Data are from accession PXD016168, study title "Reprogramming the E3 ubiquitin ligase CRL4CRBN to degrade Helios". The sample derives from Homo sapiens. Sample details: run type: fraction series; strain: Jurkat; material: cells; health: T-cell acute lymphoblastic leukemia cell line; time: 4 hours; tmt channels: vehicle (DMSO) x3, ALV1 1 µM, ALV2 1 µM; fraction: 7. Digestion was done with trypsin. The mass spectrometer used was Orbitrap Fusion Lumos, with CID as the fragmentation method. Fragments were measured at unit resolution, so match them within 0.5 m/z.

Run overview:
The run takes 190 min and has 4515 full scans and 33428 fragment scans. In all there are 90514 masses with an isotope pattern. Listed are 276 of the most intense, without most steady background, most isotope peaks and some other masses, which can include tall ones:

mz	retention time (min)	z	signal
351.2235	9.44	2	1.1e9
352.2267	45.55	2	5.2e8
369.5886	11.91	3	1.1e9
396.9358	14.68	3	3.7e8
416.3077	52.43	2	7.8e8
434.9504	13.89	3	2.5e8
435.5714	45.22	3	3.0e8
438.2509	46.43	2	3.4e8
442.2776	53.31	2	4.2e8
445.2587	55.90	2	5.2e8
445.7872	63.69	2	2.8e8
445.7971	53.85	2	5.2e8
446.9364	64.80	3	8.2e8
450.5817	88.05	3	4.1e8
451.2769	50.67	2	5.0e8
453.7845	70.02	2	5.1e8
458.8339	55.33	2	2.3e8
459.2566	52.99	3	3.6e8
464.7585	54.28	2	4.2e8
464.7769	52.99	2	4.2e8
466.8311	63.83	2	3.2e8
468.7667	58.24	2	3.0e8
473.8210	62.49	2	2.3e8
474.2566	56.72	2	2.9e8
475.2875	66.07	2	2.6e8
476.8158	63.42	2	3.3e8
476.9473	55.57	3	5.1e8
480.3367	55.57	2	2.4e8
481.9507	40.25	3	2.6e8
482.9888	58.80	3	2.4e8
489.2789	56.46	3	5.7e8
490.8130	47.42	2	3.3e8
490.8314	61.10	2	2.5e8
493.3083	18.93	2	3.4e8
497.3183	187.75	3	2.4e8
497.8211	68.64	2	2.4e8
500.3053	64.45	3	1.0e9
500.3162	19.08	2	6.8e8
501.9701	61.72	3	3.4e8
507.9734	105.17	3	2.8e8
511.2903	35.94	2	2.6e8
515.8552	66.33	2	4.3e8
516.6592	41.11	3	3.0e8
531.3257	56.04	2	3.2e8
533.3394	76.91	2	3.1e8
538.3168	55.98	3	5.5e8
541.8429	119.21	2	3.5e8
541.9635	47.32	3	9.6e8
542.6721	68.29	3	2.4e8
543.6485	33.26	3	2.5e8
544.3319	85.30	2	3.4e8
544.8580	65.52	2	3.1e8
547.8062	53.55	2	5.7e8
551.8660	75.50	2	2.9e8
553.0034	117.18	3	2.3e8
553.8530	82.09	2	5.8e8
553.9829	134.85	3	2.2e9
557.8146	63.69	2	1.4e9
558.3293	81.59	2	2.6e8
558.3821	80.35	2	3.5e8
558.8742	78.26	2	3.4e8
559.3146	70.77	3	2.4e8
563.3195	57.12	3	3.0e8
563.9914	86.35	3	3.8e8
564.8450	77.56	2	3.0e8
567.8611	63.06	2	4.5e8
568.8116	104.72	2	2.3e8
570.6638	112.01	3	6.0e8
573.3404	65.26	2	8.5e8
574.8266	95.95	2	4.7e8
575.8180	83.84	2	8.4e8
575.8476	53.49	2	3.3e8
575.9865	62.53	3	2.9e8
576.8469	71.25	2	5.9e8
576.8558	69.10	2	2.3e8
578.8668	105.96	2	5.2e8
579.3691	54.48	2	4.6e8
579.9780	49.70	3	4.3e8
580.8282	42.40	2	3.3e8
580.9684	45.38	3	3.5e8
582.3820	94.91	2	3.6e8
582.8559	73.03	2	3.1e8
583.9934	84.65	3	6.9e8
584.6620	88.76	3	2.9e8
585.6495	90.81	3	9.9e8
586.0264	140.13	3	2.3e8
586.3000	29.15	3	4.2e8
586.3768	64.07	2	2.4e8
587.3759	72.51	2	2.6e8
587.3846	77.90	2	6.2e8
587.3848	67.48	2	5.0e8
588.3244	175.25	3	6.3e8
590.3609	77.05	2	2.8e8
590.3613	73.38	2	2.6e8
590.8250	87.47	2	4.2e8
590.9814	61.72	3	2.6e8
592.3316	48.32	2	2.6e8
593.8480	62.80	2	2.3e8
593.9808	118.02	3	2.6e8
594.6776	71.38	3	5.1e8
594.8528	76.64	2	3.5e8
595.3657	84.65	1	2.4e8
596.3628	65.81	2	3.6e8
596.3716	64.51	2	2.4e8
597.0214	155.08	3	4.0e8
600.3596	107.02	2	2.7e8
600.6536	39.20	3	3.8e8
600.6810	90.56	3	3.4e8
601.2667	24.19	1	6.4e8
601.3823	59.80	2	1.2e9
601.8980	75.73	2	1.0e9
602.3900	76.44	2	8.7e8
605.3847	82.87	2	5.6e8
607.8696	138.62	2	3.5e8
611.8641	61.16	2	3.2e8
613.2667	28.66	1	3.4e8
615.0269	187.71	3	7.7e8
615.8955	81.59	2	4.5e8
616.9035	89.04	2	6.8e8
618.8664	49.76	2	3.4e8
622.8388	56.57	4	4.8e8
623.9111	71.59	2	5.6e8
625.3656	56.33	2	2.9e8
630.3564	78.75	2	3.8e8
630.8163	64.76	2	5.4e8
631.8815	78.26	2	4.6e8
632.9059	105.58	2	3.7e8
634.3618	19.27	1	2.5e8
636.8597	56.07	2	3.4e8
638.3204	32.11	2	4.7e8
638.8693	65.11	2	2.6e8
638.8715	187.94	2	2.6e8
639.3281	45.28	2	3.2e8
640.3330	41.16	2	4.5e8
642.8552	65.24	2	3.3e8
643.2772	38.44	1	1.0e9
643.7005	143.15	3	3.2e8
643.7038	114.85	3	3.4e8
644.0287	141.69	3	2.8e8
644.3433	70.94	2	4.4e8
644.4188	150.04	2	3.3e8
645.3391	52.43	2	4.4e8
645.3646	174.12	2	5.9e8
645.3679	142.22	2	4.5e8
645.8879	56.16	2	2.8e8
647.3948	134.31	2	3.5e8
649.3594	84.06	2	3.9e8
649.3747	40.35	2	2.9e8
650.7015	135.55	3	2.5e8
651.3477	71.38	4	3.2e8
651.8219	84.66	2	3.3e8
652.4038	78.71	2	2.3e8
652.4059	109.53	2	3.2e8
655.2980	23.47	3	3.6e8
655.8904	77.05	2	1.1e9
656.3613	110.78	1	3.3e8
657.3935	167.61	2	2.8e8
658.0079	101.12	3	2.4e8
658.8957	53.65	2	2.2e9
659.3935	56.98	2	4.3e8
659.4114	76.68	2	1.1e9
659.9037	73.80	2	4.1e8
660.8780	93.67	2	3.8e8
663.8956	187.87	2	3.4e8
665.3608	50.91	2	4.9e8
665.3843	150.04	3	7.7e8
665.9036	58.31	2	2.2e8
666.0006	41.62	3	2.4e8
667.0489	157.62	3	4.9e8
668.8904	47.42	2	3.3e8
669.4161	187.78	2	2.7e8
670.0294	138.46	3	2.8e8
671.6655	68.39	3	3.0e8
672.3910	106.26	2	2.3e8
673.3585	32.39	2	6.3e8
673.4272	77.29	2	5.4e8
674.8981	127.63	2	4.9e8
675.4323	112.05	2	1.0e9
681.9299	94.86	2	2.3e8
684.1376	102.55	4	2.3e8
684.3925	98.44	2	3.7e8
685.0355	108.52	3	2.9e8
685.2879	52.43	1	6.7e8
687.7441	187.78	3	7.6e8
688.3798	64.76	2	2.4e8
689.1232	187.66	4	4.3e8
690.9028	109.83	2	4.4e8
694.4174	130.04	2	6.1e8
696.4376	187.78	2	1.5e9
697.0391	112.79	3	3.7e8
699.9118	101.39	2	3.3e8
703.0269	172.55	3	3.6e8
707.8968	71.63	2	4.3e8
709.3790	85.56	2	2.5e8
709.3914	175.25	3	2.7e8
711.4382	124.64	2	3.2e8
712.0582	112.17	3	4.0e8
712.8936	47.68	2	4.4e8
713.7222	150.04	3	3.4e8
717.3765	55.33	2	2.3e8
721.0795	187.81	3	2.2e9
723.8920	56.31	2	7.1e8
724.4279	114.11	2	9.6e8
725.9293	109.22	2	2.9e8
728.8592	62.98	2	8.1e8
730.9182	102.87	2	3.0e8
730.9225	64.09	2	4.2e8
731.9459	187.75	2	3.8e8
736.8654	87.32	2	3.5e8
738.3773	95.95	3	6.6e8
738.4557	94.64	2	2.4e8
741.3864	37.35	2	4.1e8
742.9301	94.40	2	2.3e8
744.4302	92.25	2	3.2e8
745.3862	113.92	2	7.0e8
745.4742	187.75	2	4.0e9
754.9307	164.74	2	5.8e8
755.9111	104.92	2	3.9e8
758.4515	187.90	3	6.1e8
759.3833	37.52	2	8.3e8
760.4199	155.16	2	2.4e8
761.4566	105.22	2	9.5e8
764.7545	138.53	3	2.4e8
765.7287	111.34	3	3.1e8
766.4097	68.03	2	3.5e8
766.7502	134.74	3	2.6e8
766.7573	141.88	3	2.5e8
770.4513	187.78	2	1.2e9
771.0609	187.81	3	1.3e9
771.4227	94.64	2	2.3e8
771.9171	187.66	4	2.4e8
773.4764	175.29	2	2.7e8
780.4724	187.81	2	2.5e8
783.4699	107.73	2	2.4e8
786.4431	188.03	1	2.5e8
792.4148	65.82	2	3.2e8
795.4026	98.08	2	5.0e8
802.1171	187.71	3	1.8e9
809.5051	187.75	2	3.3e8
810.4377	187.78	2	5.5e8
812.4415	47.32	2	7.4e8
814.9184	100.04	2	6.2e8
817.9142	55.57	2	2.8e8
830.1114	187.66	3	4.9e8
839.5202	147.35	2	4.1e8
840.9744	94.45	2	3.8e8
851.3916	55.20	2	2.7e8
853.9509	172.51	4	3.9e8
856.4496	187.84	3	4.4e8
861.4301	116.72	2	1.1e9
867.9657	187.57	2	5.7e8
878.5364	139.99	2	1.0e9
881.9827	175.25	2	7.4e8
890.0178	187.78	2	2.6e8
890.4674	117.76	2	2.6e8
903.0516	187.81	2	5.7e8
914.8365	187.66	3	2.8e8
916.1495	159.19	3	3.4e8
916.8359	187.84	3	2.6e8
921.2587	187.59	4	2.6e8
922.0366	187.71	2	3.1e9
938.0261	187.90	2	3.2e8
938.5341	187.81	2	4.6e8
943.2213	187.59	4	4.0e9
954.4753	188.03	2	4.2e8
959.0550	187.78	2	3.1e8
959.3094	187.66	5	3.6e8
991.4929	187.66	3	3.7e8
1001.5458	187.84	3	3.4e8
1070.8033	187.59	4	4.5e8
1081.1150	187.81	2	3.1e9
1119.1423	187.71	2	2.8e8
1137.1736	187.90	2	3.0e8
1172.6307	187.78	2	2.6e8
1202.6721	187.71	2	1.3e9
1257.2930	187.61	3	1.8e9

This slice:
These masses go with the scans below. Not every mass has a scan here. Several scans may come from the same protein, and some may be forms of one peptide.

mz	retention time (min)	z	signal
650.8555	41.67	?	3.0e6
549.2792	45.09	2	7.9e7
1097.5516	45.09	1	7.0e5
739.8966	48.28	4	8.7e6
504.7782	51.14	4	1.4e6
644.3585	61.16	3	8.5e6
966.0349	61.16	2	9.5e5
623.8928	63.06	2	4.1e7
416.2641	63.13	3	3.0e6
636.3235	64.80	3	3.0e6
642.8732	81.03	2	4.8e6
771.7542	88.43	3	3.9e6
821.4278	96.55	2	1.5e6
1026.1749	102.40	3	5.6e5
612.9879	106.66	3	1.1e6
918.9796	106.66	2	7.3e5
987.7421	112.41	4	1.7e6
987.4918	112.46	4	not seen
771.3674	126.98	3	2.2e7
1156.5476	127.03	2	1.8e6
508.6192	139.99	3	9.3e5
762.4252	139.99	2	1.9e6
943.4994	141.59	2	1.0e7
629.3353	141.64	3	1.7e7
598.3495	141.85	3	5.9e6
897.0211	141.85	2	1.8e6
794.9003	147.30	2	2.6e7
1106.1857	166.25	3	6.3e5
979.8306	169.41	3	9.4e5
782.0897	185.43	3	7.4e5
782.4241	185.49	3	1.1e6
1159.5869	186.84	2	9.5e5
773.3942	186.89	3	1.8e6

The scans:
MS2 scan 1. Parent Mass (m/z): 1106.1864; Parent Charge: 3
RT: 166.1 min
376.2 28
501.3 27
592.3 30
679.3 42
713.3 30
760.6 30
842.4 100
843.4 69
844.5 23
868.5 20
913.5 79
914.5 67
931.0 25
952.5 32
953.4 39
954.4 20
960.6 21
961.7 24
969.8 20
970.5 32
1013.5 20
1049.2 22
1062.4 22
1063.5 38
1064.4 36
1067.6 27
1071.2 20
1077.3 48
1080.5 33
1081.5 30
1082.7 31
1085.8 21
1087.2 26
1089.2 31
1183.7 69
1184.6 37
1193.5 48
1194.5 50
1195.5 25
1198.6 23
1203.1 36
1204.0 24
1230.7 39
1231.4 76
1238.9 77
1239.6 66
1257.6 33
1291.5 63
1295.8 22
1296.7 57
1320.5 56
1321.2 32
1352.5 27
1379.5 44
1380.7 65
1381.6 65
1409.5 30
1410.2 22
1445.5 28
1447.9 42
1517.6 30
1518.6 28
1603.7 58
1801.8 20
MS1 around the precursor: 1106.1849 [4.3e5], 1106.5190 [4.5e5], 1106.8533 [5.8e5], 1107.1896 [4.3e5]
First choice: [TMT6plex]-AEAPEDAPGVQELYTHWLQGTDSEC[Carbamidomethyl]AGR
Match probability: 90%
Protein: Cytosolic iron-sulfur assembly component 3 (CIAO3, Q9H6Q4)
Annotated peaks:
501.3 b3
592.3 y5
679.3 y6
842.4 b6
843.4 b6 13C
913.5 b7
952.5 y9
960.6 b16-18^2
969.8 b16^2
1062.4 y10-18 or b17^2
1067.6 b9
1080.5 y10
1193.5 y11
1295.8 y23^2
1379.5 y12

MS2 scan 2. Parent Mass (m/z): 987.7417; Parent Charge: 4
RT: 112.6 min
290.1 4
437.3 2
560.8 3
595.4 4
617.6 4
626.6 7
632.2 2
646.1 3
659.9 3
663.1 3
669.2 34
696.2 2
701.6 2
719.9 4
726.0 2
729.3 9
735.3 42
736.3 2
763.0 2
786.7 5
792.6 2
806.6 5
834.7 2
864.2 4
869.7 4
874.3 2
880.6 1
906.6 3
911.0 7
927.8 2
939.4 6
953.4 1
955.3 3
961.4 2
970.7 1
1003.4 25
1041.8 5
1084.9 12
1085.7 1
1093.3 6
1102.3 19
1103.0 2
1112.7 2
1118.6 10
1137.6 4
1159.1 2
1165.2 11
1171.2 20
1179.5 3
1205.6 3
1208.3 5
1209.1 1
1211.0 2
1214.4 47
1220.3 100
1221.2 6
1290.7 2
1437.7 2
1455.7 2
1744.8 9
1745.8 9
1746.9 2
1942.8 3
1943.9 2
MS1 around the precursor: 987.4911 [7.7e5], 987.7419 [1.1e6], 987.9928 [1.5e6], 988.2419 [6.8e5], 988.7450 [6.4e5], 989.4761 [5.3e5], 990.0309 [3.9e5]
First choice: [TMT6plex]-VEHPNGTGVLGPHSPPAQPTPGPPDNTLQETGTFPSS selected as M+1
Match probability: 90%
Protein: tRNA (uracil-5-)-methyltransferase homolog A (TRMT2A, Q8IZ69)
Annotated peaks:
290.1 y3
437.3 y4
560.8 b9^2
617.6 b10^2
646.1 b11^2
669.2 b18^3
696.2 y7
701.6 b19^3
729.3 b20-18^3
735.3 b20^3
763.0 b13^2
953.4 y9
961.4 b27^3
1003.4 b18^2 or b8-18
1084.9 b30^3
1093.3 b20-18^2
1102.3 b20^2
1118.6 b31^3
1165.2 b33-18^3 or b33-17^3
1171.2 b33^3
1179.5 b22^2
1214.4 b34-18^3 or b34-17^3
1220.3 b34^3
1290.7 b11
1744.8 y17
1745.8 y17 13C
1942.8 y19
1943.9 y19 13C

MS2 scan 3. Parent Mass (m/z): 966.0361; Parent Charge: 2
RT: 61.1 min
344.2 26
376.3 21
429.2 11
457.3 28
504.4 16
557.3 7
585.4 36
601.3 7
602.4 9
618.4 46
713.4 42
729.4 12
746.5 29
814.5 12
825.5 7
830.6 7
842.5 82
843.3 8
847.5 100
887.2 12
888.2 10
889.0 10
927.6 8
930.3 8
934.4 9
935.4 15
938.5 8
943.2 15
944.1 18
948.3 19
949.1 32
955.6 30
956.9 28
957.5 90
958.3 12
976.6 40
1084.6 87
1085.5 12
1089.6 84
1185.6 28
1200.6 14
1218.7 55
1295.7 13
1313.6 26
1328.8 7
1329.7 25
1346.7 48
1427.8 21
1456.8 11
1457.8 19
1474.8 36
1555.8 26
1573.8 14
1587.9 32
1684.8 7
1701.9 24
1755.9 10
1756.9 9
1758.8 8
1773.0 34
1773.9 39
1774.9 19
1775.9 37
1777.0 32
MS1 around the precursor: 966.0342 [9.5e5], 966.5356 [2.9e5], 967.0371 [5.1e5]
First choice: [TMT6plex]-NLQQELETQNQK[TMT6plex]
Match probability: 99%
Protein: Kinesin-like protein KIF23 (KIF23, Q02241)
Annotated peaks:
344.2 b1
376.3 y1
429.2 a2
457.3 b2
504.4 y2
557.3 a3
585.4 b3
618.4 y3
713.4 b4
729.4 y4-17
746.5 y4
814.5 a5
825.5 b5-17
830.6 y5-17
842.5 b5
843.3 b5 13C
847.5 y5
938.5 b6-17
955.6 b6
956.9 parent-18^2
976.6 y6
1084.6 b7
1085.5 b7 13C
1089.6 y7
1185.6 b8
1200.6 y8-18
1218.7 y8
1295.7 b9-18
1313.6 b9
1328.8 y9-18
1329.7 y9-17
1346.7 y9
1427.8 b10
1456.8 y10-18
1457.8 y10-17
1474.8 y10
1555.8 b11
1587.9 y11

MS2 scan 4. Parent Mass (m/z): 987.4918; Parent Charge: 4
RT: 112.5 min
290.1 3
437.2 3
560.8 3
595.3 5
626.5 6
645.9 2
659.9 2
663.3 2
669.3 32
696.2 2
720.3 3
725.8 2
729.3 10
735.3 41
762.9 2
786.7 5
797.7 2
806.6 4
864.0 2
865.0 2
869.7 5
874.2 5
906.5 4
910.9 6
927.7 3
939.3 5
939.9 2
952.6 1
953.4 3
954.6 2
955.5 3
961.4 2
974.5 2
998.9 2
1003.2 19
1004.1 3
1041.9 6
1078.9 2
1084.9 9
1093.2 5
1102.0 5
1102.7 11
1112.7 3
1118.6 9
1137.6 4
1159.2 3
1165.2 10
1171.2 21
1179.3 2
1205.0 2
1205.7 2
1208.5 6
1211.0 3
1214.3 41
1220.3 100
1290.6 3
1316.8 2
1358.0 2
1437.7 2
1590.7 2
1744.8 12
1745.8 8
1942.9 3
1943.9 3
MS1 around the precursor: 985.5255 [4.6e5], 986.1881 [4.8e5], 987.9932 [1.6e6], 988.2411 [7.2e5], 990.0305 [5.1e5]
First choice: [TMT6plex]-VEHPNGTGVLGPHSPPAQPTPGPPDNTLQETGTFPSS
Match probability: 99%
Protein: tRNA (uracil-5-)-methyltransferase homolog A (TRMT2A, Q8IZ69)
Annotated peaks:
290.1 y3
437.2 y4
560.8 b9^2
669.3 b18^3
696.2 y7
729.3 b20-18^3
735.3 b20^3
927.7 b26^3
939.3 b17^2
953.4 y9
1003.2 b18^2
1084.9 b30^3
1093.2 b20-18^2
1102.0 b20^2
1118.6 b31^3
1165.2 b33-18^3 or b33-17^3
1171.2 b33^3
1179.3 b22^2
1214.3 b34-18^3 or b34-17^3
1220.3 b34^3
1290.6 b11
1590.7 y15
1744.8 y17
1745.8 y17 13C
1942.9 y19
1943.9 y19 13C

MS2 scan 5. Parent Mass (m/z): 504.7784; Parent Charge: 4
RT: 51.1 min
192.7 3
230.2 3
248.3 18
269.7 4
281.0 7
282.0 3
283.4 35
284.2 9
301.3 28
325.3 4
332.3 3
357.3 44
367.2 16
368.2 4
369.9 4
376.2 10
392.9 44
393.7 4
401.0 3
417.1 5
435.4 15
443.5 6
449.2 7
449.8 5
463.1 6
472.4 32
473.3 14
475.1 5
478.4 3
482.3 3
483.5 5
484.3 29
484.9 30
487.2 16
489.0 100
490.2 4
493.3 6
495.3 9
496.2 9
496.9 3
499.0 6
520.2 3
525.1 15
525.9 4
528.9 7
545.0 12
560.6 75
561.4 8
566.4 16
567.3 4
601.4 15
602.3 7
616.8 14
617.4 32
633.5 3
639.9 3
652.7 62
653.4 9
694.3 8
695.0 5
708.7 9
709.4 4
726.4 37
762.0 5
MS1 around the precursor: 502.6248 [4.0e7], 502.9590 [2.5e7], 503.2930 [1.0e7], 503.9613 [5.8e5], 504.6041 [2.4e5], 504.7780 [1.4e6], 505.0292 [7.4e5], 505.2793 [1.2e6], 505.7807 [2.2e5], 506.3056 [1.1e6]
First choice: [TMT6plex]-HQAM[Oxidation]AIAYFHPQK[TMT6plex]
Match probability: 99%
Protein: tRNA (uracil-5-)-methyltransferase homolog A (TRMT2A, Q8IZ69)
Annotated peaks:
248.3 b2^2
301.3 y3^2
357.3 b4^2
367.2 b1
368.2 b1 13C
376.2 y1
392.9 b5^2
435.4 y9^3
449.2 b6^2
484.9 b7^2
487.2 y2-17
495.3 b2
525.1 y6^2
560.6 y7^2
566.4 b3 or b8^2
601.4 y3
602.3 y3 13C
616.8 y8^2
639.9 b9^2
652.7 y9^2
708.7 b10^2

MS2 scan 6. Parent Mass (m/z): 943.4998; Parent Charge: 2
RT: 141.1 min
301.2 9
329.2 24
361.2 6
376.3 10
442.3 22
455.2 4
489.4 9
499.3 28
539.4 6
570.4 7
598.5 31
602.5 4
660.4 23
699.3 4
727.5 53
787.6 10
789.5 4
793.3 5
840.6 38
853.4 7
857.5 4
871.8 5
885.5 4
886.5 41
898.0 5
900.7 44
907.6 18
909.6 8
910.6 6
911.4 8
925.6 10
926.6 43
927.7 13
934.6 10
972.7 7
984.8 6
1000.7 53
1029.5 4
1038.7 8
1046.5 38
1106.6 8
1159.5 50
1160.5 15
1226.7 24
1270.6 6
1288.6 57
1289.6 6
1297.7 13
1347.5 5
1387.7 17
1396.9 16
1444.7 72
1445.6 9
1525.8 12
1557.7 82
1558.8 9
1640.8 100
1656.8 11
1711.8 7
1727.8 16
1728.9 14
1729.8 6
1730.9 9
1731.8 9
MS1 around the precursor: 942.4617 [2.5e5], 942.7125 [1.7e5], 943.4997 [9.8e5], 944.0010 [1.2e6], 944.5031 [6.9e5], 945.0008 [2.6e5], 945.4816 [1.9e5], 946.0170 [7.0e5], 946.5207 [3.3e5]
First choice: [TMT6plex]-VIGVELC[Carbamidomethyl]PEAVEDAR
Match probability: 99%
Protein: tRNA (uracil-5-)-methyltransferase homolog A (TRMT2A, Q8IZ69)
Annotated peaks:
301.2 a1
329.2 b1
361.2 y3
442.3 b2
499.3 b3
570.4 a4
598.5 b4
660.4 y6
727.5 b5
789.5 y7
840.6 b6
886.5 y8
934.6 parent-18^2
972.7 a7
1000.7 b7
1029.5 y9-17
1046.5 y9
1159.5 y10
1160.5 y10 13C
1226.7 b9
1270.6 y11-18
1288.6 y11
1289.6 y11 13C
1297.7 b10
1387.7 y12
1396.9 b11
1444.7 y13
1445.6 y13 13C
1525.8 b12
1557.7 y14
1558.8 y14 13C
1640.8 b13
1711.8 b14

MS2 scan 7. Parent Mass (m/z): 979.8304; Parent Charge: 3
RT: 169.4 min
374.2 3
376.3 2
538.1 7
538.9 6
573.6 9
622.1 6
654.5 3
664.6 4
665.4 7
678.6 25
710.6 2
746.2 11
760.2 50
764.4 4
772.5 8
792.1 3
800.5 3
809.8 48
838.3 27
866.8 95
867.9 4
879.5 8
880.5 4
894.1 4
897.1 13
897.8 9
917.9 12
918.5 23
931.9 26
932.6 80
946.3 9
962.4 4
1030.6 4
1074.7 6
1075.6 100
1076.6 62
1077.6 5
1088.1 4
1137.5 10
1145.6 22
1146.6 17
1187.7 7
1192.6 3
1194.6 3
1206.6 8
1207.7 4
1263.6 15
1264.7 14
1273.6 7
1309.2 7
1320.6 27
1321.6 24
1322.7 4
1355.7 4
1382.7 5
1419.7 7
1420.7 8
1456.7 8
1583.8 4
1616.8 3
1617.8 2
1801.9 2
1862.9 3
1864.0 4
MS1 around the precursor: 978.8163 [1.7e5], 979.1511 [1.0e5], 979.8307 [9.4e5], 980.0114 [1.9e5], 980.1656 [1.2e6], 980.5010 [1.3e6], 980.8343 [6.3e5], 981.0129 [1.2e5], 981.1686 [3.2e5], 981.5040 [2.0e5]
First choice: [TMT6plex]-HYTLNSEAPLYVGGMPVDVNSAAFR
Match probability: 99%
Protein: Slit homolog 1 protein (SLIT1, O75093)
Annotated peaks:
376.3 y3-17
573.6 b8^2
622.1 b9^2
665.4 y6
678.6 b10^2
710.6 y14^2
760.2 b11^2
764.4 y7
792.1 y15^2
800.5 b12-18^2
809.8 b12^2
838.3 b13^2
866.8 b14^2
879.5 y8
880.5 y8 13C
897.1 y17^2
931.9 b15^2
932.6 y18^2
1075.6 y10
1076.6 y10 13C
1137.5 b19^2
1145.6 b8
1146.6 b8 13C
1194.6 b20^2
1206.6 y11
1207.7 y11 13C
1263.6 y12
1264.7 y12 13C
1320.6 y13
1321.6 y13 13C
1355.7 b10
1382.7 b24^2
1419.7 y14
1862.9 b15
1864.0 y18

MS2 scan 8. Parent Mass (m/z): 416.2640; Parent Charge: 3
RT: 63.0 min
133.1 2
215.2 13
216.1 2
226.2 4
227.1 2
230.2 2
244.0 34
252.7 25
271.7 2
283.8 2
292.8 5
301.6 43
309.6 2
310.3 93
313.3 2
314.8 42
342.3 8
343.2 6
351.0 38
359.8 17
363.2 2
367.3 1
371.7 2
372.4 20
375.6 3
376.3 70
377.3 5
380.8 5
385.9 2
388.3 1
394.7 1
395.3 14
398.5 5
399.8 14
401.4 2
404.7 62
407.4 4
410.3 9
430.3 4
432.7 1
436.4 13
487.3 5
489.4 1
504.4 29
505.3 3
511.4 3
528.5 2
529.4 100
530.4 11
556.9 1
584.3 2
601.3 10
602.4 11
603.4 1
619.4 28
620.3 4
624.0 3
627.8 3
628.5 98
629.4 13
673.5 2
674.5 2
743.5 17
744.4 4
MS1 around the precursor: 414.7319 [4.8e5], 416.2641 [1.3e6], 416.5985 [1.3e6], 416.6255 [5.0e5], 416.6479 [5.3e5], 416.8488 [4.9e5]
First choice: [TMT6plex]-LSVVDQK[TMT6plex]
Match probability: 99%
Protein: Something about silencing protein 10 (UTP3, Q9NQZ2)
Annotated peaks:
252.7 y2^2
310.3 y3^2
314.8 b4^2
359.8 y4^2
372.4 b5^2
376.3 y1
377.3 y1 13C
410.3 parent-18^3
430.3 b2
436.4 b6^2
487.3 y2-17
504.4 y2
505.3 y2 13C
511.4 b3-18
529.4 b3
530.4 b3 13C
601.3 y3-18
602.4 y3-17
603.4 y3-17 13C
619.4 y3
620.3 y3 13C
628.5 b4
629.4 b4 13C
743.5 b5
744.4 b5 13C

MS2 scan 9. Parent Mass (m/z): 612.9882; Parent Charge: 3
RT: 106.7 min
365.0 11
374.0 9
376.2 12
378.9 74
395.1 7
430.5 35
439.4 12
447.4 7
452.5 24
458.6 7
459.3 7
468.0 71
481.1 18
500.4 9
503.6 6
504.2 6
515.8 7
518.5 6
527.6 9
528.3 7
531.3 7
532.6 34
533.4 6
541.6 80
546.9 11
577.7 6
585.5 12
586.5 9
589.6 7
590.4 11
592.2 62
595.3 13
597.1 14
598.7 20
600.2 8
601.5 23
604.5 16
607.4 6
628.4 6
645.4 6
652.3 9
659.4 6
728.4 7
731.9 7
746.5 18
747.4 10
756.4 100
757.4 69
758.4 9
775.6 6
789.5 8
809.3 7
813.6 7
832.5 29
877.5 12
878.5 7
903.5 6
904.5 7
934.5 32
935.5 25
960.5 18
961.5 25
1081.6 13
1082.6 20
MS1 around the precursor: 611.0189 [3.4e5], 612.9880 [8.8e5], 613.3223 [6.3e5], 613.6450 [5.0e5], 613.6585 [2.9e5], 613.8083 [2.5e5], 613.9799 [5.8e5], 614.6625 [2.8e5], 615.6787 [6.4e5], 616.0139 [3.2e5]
First choice: [TMT6plex]-SLSQTMGFPQDQIR
Match probability: 99%
Protein: Ubiquitin carboxyl-terminal hydrolase 7 (USP7, Q93009)
Annotated peaks:
378.9 y6^2
452.5 y7^2
468.0 b7^2
481.1 y8^2
531.3 y4
532.6 b8-18^2
541.6 b8^2
597.1 y10^2
628.4 b4-17
645.4 b4
659.4 y5
728.4 b5-18
746.5 b5
747.4 b5 13C
756.4 y6
775.6 b12^2
877.5 b6
878.5 b6 13C
903.5 y7
934.5 b7
960.5 y8
1081.6 b8

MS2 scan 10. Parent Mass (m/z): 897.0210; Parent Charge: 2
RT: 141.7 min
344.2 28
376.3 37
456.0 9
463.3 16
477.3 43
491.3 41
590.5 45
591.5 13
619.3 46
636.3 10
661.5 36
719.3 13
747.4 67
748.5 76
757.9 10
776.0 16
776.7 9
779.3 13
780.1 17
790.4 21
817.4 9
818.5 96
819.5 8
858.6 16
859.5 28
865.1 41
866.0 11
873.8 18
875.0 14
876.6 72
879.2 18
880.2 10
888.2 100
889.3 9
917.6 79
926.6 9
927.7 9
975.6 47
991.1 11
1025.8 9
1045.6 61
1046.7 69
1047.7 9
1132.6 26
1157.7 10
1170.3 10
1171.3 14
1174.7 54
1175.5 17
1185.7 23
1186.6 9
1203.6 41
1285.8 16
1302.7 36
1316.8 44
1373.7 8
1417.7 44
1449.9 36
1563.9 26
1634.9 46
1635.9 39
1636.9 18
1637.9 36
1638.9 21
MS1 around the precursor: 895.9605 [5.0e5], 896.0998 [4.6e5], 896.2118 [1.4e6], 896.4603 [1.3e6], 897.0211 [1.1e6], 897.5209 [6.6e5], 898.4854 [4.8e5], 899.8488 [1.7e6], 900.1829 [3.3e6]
First choice: [TMT6plex]-NFQQAVQSALTK[TMT6plex]
Match probability: 99%
Protein: Apoptosis-stimulating of p53 protein 2 (TP53BP2, Q13625)
Annotated peaks:
344.2 b1
376.3 y1
463.3 a2
477.3 y2
491.3 b2
590.5 y3
619.3 b3
661.5 y4
747.4 b4
748.5 y5
790.4 a5
818.5 b5
819.5 b5 13C
858.6 y6-18
859.5 y6-17
876.6 y6
888.2 parent-18^2
917.6 b6
975.6 y7
1045.6 b7
1046.7 y8
1047.7 y8 13C
1132.6 b8
1157.7 y9-17
1174.7 y9
1185.7 b9-18
1203.6 b9
1285.8 y10-17
1302.7 y10
1316.8 b10
1417.7 b11
1449.9 y11

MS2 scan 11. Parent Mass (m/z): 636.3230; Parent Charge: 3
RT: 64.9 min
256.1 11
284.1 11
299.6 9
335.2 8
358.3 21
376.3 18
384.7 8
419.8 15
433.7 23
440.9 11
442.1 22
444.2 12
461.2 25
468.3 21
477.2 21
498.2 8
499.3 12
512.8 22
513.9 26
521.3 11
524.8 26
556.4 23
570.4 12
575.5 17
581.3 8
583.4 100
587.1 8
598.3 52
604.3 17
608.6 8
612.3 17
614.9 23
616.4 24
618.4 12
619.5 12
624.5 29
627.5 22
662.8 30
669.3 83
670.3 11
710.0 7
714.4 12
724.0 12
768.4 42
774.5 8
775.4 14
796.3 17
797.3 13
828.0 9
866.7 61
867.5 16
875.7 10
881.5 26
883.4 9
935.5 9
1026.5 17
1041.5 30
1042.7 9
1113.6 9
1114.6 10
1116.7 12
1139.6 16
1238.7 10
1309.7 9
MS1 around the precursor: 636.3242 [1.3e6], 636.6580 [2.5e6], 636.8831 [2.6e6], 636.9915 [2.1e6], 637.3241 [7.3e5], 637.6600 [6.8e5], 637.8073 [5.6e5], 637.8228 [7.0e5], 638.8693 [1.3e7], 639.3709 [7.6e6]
First choice: [TMT6plex]-QPQPWC[Carbamidomethyl]LVAHNGDR
Match probability: 99%
Protein: Three-prime repair exonuclease 1 (TREX1, Q9NSU2)
Annotated peaks:
299.6 y5^2
335.2 y6^2
358.3 b1
384.7 y7^2
444.2 y4-17
461.2 y4
521.3 y9^2
570.4 b7^2
581.3 y5-17
583.4 b3
598.3 y5
662.8 y11^2
669.3 y6
670.3 y6 13C
724.0 b10^2
768.4 y7
775.4 y13^2
866.7 b13^2
881.5 y8
1026.5 b6
1041.5 y9
1042.7 y9 13C
1139.6 b7
1238.7 b8
1309.7 b9

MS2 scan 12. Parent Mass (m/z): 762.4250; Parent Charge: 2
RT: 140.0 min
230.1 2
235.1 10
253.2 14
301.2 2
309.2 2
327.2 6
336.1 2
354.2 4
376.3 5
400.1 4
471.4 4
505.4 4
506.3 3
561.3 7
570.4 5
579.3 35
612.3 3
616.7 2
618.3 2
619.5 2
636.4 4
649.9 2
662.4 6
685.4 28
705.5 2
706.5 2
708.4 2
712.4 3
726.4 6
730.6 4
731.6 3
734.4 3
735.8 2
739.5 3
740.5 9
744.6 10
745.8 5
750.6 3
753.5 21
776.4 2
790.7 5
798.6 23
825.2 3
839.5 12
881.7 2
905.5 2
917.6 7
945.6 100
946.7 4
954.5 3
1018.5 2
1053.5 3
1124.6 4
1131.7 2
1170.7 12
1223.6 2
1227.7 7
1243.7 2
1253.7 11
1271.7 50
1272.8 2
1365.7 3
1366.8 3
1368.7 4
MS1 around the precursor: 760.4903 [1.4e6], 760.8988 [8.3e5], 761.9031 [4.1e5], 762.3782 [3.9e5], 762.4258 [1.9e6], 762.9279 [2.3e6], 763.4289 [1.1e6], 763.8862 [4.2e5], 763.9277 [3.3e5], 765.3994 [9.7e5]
First choice: [TMT6plex]-AVAVDLFPQTPH
Match probability: 99%
Protein: tRNA (uracil-5-)-methyltransferase homolog A (TRMT2A, Q8IZ69)
Annotated peaks:
235.1 y2-18
253.2 y2
301.2 b1
354.2 y3
471.4 b3
561.3 y5-18
570.4 b4
579.3 y5
685.4 b5
708.4 y6-18
726.4 y6
753.5 parent-18^2
798.6 b6
839.5 y7
917.6 a7
945.6 b7
946.7 b7 13C
954.5 y8
1053.5 y9
1124.6 y10
1170.7 b9
1223.6 y11
1243.7 a10
1253.7 b10-18
1271.7 b10
1272.8 b10 13C
1368.7 b11

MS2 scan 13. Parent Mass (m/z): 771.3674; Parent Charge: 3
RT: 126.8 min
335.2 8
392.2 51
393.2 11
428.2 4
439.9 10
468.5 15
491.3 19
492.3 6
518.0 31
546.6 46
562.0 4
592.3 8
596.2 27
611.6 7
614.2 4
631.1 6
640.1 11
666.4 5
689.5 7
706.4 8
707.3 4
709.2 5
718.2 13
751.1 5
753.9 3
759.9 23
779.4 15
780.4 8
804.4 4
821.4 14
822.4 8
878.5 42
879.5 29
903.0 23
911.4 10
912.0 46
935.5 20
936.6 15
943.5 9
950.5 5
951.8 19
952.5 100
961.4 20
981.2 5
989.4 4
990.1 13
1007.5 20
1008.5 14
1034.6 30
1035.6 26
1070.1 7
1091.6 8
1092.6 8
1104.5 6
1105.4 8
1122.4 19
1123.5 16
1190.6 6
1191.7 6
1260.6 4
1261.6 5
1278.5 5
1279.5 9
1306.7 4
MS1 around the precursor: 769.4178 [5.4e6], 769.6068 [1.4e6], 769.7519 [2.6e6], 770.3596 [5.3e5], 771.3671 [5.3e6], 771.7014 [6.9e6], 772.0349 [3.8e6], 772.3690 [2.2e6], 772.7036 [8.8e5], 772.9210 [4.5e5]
First choice: [TMT6plex]-C[Carbamidomethyl]EFLVGVGVDGEDNTVGC[Carbamidomethyl]R
Match probability: 99%
Protein: tRNA (uracil-5-)-methyltransferase homolog A (TRMT2A, Q8IZ69)
Annotated peaks:
335.2 y2
392.2 y3
393.2 y3 13C
439.9 b5^2
468.5 b6^2
491.3 y4
492.3 y4 13C
518.0 b7^2
546.6 b8^2
562.0 y10^2
592.3 y5
596.2 b9^2
611.6 y11^2
640.1 y12^2
666.4 b3
689.5 y13^2
706.4 y6
707.3 y6 13C
718.2 y14^2
779.4 b4
780.4 b4 13C
821.4 y7
822.4 y7 13C
878.5 b5
879.5 b5 13C
911.4 b15^2
935.5 b6
950.5 y8
1007.5 y9
1008.5 y9 13C
1034.6 b7
1091.6 b8
1104.5 y10-18
1105.4 y10-17
1122.4 y10
1123.5 y10 13C
1190.6 b9
1260.6 y12-18
1261.6 y12-17
1278.5 y12

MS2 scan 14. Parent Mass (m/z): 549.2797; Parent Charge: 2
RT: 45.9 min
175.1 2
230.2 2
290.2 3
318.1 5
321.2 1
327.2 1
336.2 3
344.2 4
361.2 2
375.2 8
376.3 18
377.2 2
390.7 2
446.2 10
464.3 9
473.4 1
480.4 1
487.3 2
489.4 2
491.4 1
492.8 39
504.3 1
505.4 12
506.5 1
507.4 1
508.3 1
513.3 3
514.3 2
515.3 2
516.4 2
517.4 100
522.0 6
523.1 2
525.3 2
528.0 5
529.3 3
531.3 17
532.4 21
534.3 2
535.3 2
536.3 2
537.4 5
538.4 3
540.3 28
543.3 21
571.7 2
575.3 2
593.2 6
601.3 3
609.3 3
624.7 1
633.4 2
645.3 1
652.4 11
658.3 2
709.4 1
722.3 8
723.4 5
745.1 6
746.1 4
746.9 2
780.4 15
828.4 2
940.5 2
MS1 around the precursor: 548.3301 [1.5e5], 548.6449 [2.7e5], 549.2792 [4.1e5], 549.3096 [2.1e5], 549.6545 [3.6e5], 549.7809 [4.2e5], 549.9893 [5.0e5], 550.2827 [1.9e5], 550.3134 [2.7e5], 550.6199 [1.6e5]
First choice: [Acetyl]-AGFGAM[Oxidation]EK[TMT6plex]
Match probability: 99%
Protein: Histone acetyltransferase type B catalytic subunit (HAT1, O14929)
Annotated peaks:
290.2 a3
318.1 b3
375.2 b4
376.3 y1
377.2 y1 13C
390.7 y5^2
446.2 b5
464.3 y6^2
492.8 y7^2
505.4 y2
506.5 y2 13C
540.3 parent-18^2
593.2 b6
652.4 y3
722.3 b7
780.4 y5

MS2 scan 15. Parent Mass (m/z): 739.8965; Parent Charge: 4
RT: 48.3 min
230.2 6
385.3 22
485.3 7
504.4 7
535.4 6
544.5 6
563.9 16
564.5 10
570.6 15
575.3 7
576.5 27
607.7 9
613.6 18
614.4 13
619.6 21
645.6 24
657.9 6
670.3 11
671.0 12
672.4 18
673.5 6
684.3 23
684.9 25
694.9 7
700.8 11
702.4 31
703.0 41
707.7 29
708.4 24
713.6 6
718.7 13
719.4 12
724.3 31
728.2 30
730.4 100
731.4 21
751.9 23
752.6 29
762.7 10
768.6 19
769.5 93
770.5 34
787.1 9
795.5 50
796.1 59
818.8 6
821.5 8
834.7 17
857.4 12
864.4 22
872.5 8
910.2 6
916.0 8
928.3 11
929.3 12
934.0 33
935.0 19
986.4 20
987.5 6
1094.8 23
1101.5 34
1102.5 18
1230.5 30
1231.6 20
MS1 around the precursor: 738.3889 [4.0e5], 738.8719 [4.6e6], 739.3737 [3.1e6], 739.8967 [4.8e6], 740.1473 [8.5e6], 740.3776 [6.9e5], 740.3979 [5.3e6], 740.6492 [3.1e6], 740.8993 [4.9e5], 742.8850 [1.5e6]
First choice: [TMT6plex]-IAAENEEDEHSVNYK[TMT6plex]PPAQK[TMT6plex]
Match probability: 99%
Protein: Rho GDP-dissociation inhibitor 1 (ARHGDIA, P52565)
Annotated peaks:
385.3 y5^2
485.3 b3
504.4 y2
563.9 y6^2
575.3 y3
576.5 y11^3
619.6 y12^3
645.6 y7^2
657.9 y13^3
672.4 y4
673.5 y4 13C
684.3 b10^2
700.8 y14^3
702.4 y8^2
728.2 b11^2
730.4 b15^3
751.9 y9^2
762.7 b16^3
768.6 b12-18^2
769.5 y5
770.5 y5 13C
795.5 y10^2
834.7 b13^2
857.4 b6
864.4 y11^2
872.5 y19^3
916.0 b14^2
986.4 b7
987.5 b7 13C
1094.8 b15^2
1101.5 b8
1102.5 b8 13C
1230.5 b9
1231.6 b9 13C

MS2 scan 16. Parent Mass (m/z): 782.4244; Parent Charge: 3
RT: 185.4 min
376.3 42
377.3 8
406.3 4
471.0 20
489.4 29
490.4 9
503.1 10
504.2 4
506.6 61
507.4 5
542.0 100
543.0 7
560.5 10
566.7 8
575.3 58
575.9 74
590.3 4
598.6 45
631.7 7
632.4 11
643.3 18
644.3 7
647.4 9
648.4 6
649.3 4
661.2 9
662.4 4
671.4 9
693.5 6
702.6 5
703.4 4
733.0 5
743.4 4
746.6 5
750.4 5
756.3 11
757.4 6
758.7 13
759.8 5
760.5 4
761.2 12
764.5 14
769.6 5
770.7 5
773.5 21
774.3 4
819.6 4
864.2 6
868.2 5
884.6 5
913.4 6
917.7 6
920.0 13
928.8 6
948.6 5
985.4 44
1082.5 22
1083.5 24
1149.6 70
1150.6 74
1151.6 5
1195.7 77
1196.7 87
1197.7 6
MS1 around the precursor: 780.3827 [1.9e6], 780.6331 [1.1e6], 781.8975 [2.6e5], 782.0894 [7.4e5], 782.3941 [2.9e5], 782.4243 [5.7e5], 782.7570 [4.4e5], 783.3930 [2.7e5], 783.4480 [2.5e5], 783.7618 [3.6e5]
First choice: [TMT6plex]-LASFYEAAIPEM[Oxidation]ESAIK[TMT6plex] selected as M+1
Match probability: 99%
Protein: Activating signal cointegrator 1 complex subunit 2 (ASCC2, Q9H1I8)
Annotated peaks:
376.3 y1
377.3 y1 13C
471.0 b6^2
489.4 y2
490.4 y2 13C
542.0 b8^2
560.5 y3
575.3 y8^2
598.6 b9^2
647.4 y4
985.4 b16^2
1082.5 b8
1149.6 y8
1195.7 b9

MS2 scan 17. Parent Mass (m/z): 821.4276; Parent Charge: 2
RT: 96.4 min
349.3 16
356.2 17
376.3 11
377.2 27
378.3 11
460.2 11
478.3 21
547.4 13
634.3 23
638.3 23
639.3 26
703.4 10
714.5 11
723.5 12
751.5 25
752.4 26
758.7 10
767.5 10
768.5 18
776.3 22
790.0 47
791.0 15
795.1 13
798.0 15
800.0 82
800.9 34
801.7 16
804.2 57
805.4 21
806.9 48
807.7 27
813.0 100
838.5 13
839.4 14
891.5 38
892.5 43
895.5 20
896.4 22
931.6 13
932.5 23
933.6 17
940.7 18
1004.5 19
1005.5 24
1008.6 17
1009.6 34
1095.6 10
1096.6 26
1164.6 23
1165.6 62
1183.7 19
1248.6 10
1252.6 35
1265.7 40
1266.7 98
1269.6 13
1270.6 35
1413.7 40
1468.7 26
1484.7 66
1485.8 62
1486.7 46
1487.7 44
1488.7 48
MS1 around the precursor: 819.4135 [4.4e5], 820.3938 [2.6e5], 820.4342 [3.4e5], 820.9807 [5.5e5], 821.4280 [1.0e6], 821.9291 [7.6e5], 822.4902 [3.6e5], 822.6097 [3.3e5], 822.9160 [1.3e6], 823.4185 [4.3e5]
First choice: [TMT6plex]-FTC[Carbamidomethyl]LSGLSSSPTR
Match probability: 99%
Protein: DNA helicase MCM9 (MCM9, Q9NXL9)
Annotated peaks:
349.3 a1
356.2 y3-17
377.2 b1
460.2 y4 or b2-18
478.3 b2
547.4 y5
634.3 y6
638.3 b3
723.5 a4
751.5 b4
804.2 y8
838.5 b5
891.5 y9
895.5 b6
1004.5 y10
1008.6 b7
1095.6 b8
1164.6 y11
1248.6 y12-17
1265.7 y12
1269.6 b10

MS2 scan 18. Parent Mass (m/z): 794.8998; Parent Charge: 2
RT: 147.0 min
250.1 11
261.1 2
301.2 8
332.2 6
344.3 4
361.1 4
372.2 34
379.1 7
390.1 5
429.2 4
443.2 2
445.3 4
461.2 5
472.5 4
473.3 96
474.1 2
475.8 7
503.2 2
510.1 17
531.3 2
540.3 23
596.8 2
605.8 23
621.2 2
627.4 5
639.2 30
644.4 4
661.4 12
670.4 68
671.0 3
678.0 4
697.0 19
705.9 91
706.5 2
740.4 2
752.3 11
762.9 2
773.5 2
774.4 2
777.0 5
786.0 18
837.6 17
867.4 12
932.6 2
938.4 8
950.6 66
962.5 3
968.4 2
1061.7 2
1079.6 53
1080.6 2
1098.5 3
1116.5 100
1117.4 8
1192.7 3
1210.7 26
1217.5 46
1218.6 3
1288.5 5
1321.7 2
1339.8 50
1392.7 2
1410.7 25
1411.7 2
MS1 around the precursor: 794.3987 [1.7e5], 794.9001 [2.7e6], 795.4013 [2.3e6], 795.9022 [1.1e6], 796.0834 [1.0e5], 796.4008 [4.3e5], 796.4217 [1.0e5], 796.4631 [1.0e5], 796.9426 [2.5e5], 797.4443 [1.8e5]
First choice: [TMT6plex]-AATPGPLLEMEAC[Carbamidomethyl]
Match probability: 99%
Protein: Isoform 6 of Lymphoid enhancer-binding factor 1 (LEF1, Q9UJU2-6)
Annotated peaks:
250.1 y2
301.2 b1
344.3 a2
361.1 y3-18
372.2 b2
379.1 y3
445.3 a3
473.3 b3
510.1 y4
621.2 y5-18
627.4 b5
639.2 y5
706.5 b6-18
752.3 y6
786.0 parent-18^2
837.6 b7
932.6 b8-18
950.6 b8
962.5 y8
1061.7 b9-18
1079.6 b9
1080.6 b9 13C
1098.5 y10-18
1116.5 y10
1117.4 y10 13C
1192.7 b10-18
1210.7 b10
1217.5 y11
1218.6 y11 13C
1288.5 y12
1321.7 b11-18
1339.8 b11
1392.7 b12-18
1410.7 b12
1411.7 b12 13C

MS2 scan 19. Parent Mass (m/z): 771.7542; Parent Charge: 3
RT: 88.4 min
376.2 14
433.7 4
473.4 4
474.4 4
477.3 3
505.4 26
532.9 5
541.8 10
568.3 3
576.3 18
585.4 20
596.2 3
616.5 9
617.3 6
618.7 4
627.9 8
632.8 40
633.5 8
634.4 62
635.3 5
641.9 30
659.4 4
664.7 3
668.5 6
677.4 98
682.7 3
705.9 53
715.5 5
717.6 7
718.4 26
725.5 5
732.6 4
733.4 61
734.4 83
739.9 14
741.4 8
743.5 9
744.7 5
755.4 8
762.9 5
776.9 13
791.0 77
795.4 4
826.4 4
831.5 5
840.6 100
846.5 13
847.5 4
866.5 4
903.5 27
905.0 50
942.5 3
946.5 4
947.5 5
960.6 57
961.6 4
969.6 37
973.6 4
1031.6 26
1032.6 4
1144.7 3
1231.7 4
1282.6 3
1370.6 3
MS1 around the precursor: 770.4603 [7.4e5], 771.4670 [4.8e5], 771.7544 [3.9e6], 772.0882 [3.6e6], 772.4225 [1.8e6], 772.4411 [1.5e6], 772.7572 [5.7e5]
First choice: [TMT6plex]-SNHGGIASESLAGGLVEEK[TMT6plex]
Match probability: 99%
Protein: Nuclear receptor coactivator 6 (NCOA6, Q14686)
Annotated peaks:
376.2 y1
433.7 b7^2
477.3 b8^2
505.4 y2
541.8 b9^2
568.3 b3
576.3 b10-18^2
585.4 b10^2
616.5 y10^2
632.8 b11-18^2
634.4 y3
635.3 y3 13C
641.9 b11^2
668.5 b12-18^2
677.4 b12^2
705.9 b13^2
733.4 y4
734.4 b14^2
791.0 b15^2
795.4 b6
831.5 b16-18^2
840.6 b16^2
846.5 y5
847.5 y5 13C
866.5 b7
903.5 y6
905.0 b17^2
960.6 y7
961.6 y7 13C
969.6 b18^2
1031.6 y8
1032.6 y8 13C
1144.7 y9
1231.7 y10
1282.6 b11

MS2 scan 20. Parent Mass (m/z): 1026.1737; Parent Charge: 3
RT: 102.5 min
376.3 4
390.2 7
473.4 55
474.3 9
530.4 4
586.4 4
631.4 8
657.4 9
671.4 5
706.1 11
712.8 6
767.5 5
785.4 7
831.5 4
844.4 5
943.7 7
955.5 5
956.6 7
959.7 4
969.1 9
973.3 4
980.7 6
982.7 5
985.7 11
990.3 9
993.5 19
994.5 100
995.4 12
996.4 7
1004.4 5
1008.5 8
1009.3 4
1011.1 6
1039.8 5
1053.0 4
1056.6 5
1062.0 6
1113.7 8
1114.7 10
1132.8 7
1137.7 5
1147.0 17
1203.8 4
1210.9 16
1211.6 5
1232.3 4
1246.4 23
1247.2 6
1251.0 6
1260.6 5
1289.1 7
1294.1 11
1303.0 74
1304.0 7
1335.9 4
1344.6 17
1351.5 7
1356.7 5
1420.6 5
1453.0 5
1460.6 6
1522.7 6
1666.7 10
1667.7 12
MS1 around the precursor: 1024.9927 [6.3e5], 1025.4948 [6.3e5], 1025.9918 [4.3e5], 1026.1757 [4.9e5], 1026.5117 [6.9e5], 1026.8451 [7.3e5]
First choice: [TMT6plex]-C[Carbamidomethyl]PALC[Carbamidomethyl]TC[Carbamidomethyl]TGTTVDC[Carbamidomethyl]HGTGLQAIPK[TMT6plex]
Match probability: 99%
Protein: Slit homolog 1 protein (SLIT1, O75093)
Annotated peaks:
376.3 y1
390.2 b1
473.4 y2
474.3 y2 13C
586.4 y3
657.4 y4
671.4 b4
706.1 y11^2
785.4 y5
831.5 b5
955.5 y7
982.7 b15^2
1011.1 b16^2
1056.6 y8
1113.7 y9
1114.7 y19-18^2
1147.0 b19^2
1203.8 y20^2
1210.9 b20^2
1246.4 b21^2
1303.0 b22^2
1344.6 y23^2
1351.5 b10
1666.7 b13
1667.7 b13 13C

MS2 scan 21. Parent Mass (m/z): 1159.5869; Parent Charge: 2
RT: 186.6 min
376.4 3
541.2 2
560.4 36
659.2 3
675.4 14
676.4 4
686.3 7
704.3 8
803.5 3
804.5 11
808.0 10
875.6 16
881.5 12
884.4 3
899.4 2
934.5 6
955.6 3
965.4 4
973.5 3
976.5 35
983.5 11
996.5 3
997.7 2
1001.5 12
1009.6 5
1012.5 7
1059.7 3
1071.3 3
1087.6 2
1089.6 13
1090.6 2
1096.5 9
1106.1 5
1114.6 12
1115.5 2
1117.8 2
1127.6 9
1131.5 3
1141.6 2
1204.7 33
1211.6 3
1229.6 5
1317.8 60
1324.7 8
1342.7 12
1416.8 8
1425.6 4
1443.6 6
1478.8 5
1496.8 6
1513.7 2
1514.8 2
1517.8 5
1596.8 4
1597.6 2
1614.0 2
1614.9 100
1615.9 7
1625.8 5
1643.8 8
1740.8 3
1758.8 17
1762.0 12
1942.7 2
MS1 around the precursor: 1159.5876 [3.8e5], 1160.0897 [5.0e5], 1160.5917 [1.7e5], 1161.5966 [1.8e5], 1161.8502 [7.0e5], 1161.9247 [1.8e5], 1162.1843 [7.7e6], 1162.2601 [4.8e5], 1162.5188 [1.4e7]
First choice: YYTEFPTVLDITAEDPSK[TMT6plex]
Match probability: 99%
Protein: Histone acetyltransferase type B catalytic subunit (HAT1, O14929)
Annotated peaks:
376.4 y1
560.4 y3
675.4 y4
686.3 b5-18
704.3 b5
804.5 y5
808.0 y13^2
875.6 y6
881.5 y14^2
884.4 b7-18
973.5 a8
976.5 y7
983.5 b8-18
996.5 y16^2
1001.5 b8
1089.6 y8
1090.6 y8 13C
1096.5 b9-18
1114.6 b9
1115.5 b9 13C
1204.7 y9
1211.6 b10-18
1229.6 b10
1317.8 y10
1324.7 b11-18
1342.7 b11
1416.8 y11
1425.6 b12-18
1443.6 b12
1496.8 b13-18
1514.8 b13
1517.8 y12
1596.8 y13-18
1614.9 y13
1615.9 y13 13C
1625.8 b14-18
1643.8 b14
1740.8 b15-18
1758.8 b15
1762.0 y14

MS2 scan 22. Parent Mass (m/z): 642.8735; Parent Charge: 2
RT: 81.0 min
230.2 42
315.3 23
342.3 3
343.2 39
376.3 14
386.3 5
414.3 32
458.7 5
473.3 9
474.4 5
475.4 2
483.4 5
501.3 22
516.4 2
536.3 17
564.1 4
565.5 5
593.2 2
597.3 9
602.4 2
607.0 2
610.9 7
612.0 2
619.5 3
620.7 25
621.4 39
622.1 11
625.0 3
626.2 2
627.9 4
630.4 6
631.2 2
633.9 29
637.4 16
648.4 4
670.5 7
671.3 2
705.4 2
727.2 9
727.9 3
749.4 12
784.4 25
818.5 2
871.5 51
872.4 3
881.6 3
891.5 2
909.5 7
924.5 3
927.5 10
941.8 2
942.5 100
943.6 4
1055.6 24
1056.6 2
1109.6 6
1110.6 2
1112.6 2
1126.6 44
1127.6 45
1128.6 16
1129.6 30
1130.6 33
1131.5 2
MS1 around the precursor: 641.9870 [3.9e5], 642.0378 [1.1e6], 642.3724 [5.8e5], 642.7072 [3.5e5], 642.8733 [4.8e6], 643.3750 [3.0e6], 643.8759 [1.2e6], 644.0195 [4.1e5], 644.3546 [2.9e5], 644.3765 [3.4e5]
First choice: [TMT6plex]-IASFTC[Carbamidomethyl]K[TMT6plex]
Match probability: 99%
Protein: Transmembrane protein 131-like (TMEM131L, A2VDJ0)
Annotated peaks:
315.3 a1
343.2 b1
376.3 y1
386.3 a2
414.3 b2
473.3 a3
483.4 b3-18
501.3 b3
536.3 y2
619.5 y3-18
630.4 b4-18
631.2 b4-18 13C
633.9 parent-18^2
637.4 y3
648.4 b4
749.4 b5
784.4 y4
871.5 y5
872.4 y5 13C
881.6 a6
891.5 b6-18
909.5 b6
924.5 y6-18
942.5 y6
943.6 y6 13C

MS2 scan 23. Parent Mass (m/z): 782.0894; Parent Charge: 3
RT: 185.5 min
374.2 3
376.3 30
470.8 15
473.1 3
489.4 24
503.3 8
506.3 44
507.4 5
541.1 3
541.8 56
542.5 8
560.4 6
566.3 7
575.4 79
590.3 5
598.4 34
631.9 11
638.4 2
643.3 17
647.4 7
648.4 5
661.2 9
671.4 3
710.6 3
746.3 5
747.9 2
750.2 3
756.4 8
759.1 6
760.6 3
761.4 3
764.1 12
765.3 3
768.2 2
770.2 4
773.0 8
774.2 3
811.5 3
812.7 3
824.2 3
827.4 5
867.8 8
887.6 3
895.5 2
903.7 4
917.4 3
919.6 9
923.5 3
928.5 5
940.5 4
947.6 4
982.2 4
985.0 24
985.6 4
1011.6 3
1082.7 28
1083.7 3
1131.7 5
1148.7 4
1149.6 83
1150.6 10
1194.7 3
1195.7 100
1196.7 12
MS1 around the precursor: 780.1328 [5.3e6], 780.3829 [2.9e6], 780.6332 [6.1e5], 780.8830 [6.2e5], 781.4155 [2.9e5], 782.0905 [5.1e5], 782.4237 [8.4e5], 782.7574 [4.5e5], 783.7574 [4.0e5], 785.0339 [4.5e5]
First choice: [TMT6plex]-LASFYEAAIPEM[Oxidation]ESAIK[TMT6plex]
Match probability: 99%
Protein: Activating signal cointegrator 1 complex subunit 2 (ASCC2, Q9H1I8)
Annotated peaks:
376.3 y1
470.8 b6^2
489.4 y2
506.3 b7^2
541.8 b8^2
560.4 y3
575.4 y8^2
598.4 b9^2
631.9 y9^2
811.5 b5
919.6 b15-18^2
923.5 y6
928.5 b15^2
940.5 b6
985.0 b16^2
1011.6 b7
1082.7 b8
1083.7 b8 13C
1149.6 y8
1150.6 y8 13C
1195.7 b9
1196.7 b9 13C

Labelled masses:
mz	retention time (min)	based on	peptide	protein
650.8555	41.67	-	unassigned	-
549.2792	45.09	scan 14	[Acetyl]-AGFGAM[Oxidation]EK[TMT6plex]	HAT1
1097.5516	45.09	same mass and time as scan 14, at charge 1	[Acetyl]-AGFGAM[Oxidation]EK[TMT6plex]	HAT1
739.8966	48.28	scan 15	[TMT6plex]-IAAENEEDEHSVNYK[TMT6plex]PPAQK[TMT6plex]	ARHGDIA
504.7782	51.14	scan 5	[TMT6plex]-HQAM[Oxidation]AIAYFHPQK[TMT6plex]	TRMT2A
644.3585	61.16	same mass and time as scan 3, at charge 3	[TMT6plex]-NLQQELETQNQK[TMT6plex]	KIF23
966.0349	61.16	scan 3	[TMT6plex]-NLQQELETQNQK[TMT6plex]	KIF23
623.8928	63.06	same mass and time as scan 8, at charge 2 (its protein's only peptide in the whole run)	[TMT6plex]-LSVVDQK[TMT6plex]	UTP3 (rests on one peptide)
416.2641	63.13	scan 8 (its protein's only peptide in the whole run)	[TMT6plex]-LSVVDQK[TMT6plex]	UTP3 (rests on one peptide)
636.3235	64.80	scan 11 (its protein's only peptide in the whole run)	[TMT6plex]-QPQPWC[Carbamidomethyl]LVAHNGDR	TREX1 (rests on one peptide)
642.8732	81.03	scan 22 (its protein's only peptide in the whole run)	[TMT6plex]-IASFTC[Carbamidomethyl]K[TMT6plex]	TMEM131L (rests on one peptide)
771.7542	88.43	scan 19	[TMT6plex]-SNHGGIASESLAGGLVEEK[TMT6plex]	NCOA6
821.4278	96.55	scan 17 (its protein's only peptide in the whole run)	[TMT6plex]-FTC[Carbamidomethyl]LSGLSSSPTR	MCM9 (rests on one peptide)
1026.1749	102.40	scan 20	[TMT6plex]-C[Carbamidomethyl]PALC[Carbamidomethyl]TC[Carbamidomethyl]TGTTVDC[Carbamidomethyl]HGTGLQAIPK[TMT6plex]	SLIT1
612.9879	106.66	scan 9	[TMT6plex]-SLSQTMGFPQDQIR	USP7
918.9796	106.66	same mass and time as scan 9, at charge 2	[TMT6plex]-SLSQTMGFPQDQIR	USP7
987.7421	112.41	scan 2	[TMT6plex]-VEHPNGTGVLGPHSPPAQPTPGPPDNTLQETGTFPSS selected as M+1	TRMT2A
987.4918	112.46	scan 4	[TMT6plex]-VEHPNGTGVLGPHSPPAQPTPGPPDNTLQETGTFPSS	TRMT2A
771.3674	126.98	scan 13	[TMT6plex]-C[Carbamidomethyl]EFLVGVGVDGEDNTVGC[Carbamidomethyl]R	TRMT2A
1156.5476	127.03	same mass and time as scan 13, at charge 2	[TMT6plex]-C[Carbamidomethyl]EFLVGVGVDGEDNTVGC[Carbamidomethyl]R	TRMT2A
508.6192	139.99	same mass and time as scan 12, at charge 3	[TMT6plex]-AVAVDLFPQTPH	TRMT2A
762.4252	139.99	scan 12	[TMT6plex]-AVAVDLFPQTPH	TRMT2A
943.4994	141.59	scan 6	[TMT6plex]-VIGVELC[Carbamidomethyl]PEAVEDAR	TRMT2A
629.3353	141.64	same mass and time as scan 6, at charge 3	[TMT6plex]-VIGVELC[Carbamidomethyl]PEAVEDAR	TRMT2A
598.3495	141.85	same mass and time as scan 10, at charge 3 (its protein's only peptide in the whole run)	[TMT6plex]-NFQQAVQSALTK[TMT6plex]	TP53BP2 (rests on one peptide)
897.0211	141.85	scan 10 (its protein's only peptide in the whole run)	[TMT6plex]-NFQQAVQSALTK[TMT6plex]	TP53BP2 (rests on one peptide)
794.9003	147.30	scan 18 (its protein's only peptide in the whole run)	[TMT6plex]-AATPGPLLEMEAC[Carbamidomethyl]	LEF1 (rests on one peptide)
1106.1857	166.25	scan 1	[TMT6plex]-AEAPEDAPGVQELYTHWLQGTDSEC[Carbamidomethyl]AGR	CIAO3
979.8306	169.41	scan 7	[TMT6plex]-HYTLNSEAPLYVGGMPVDVNSAAFR	SLIT1
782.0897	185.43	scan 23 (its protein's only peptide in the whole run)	[TMT6plex]-LASFYEAAIPEM[Oxidation]ESAIK[TMT6plex]	ASCC2 (rests on one peptide)
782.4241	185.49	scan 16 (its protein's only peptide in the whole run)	[TMT6plex]-LASFYEAAIPEM[Oxidation]ESAIK[TMT6plex] selected as M+1	ASCC2 (rests on one peptide)
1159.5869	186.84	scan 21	YYTEFPTVLDITAEDPSK[TMT6plex]	HAT1
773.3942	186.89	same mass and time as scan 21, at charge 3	YYTEFPTVLDITAEDPSK[TMT6plex]	HAT1

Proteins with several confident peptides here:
- Scans 2, 4, 5, 6, 12 and 13: 5 peptides of tRNA (uracil-5-)-methyltransferase homolog A (TRMT2A, Q8IZ69). These scans cover residues 243-261, 324-336, 457-471, 568-579 and 589-625 of its 625 residues.
- Scans 7 and 20: 2 peptides of Slit homolog 1 protein (SLIT1, O75093). These scans cover residues 34-57 and 1276-1300 of its 1534 residues.
- Scans 14 and 21: 2 peptides of Histone acetyltransferase type B catalytic subunit (HAT1, O14929). These scans cover residues 2-9 and 263-280 of its 419 residues.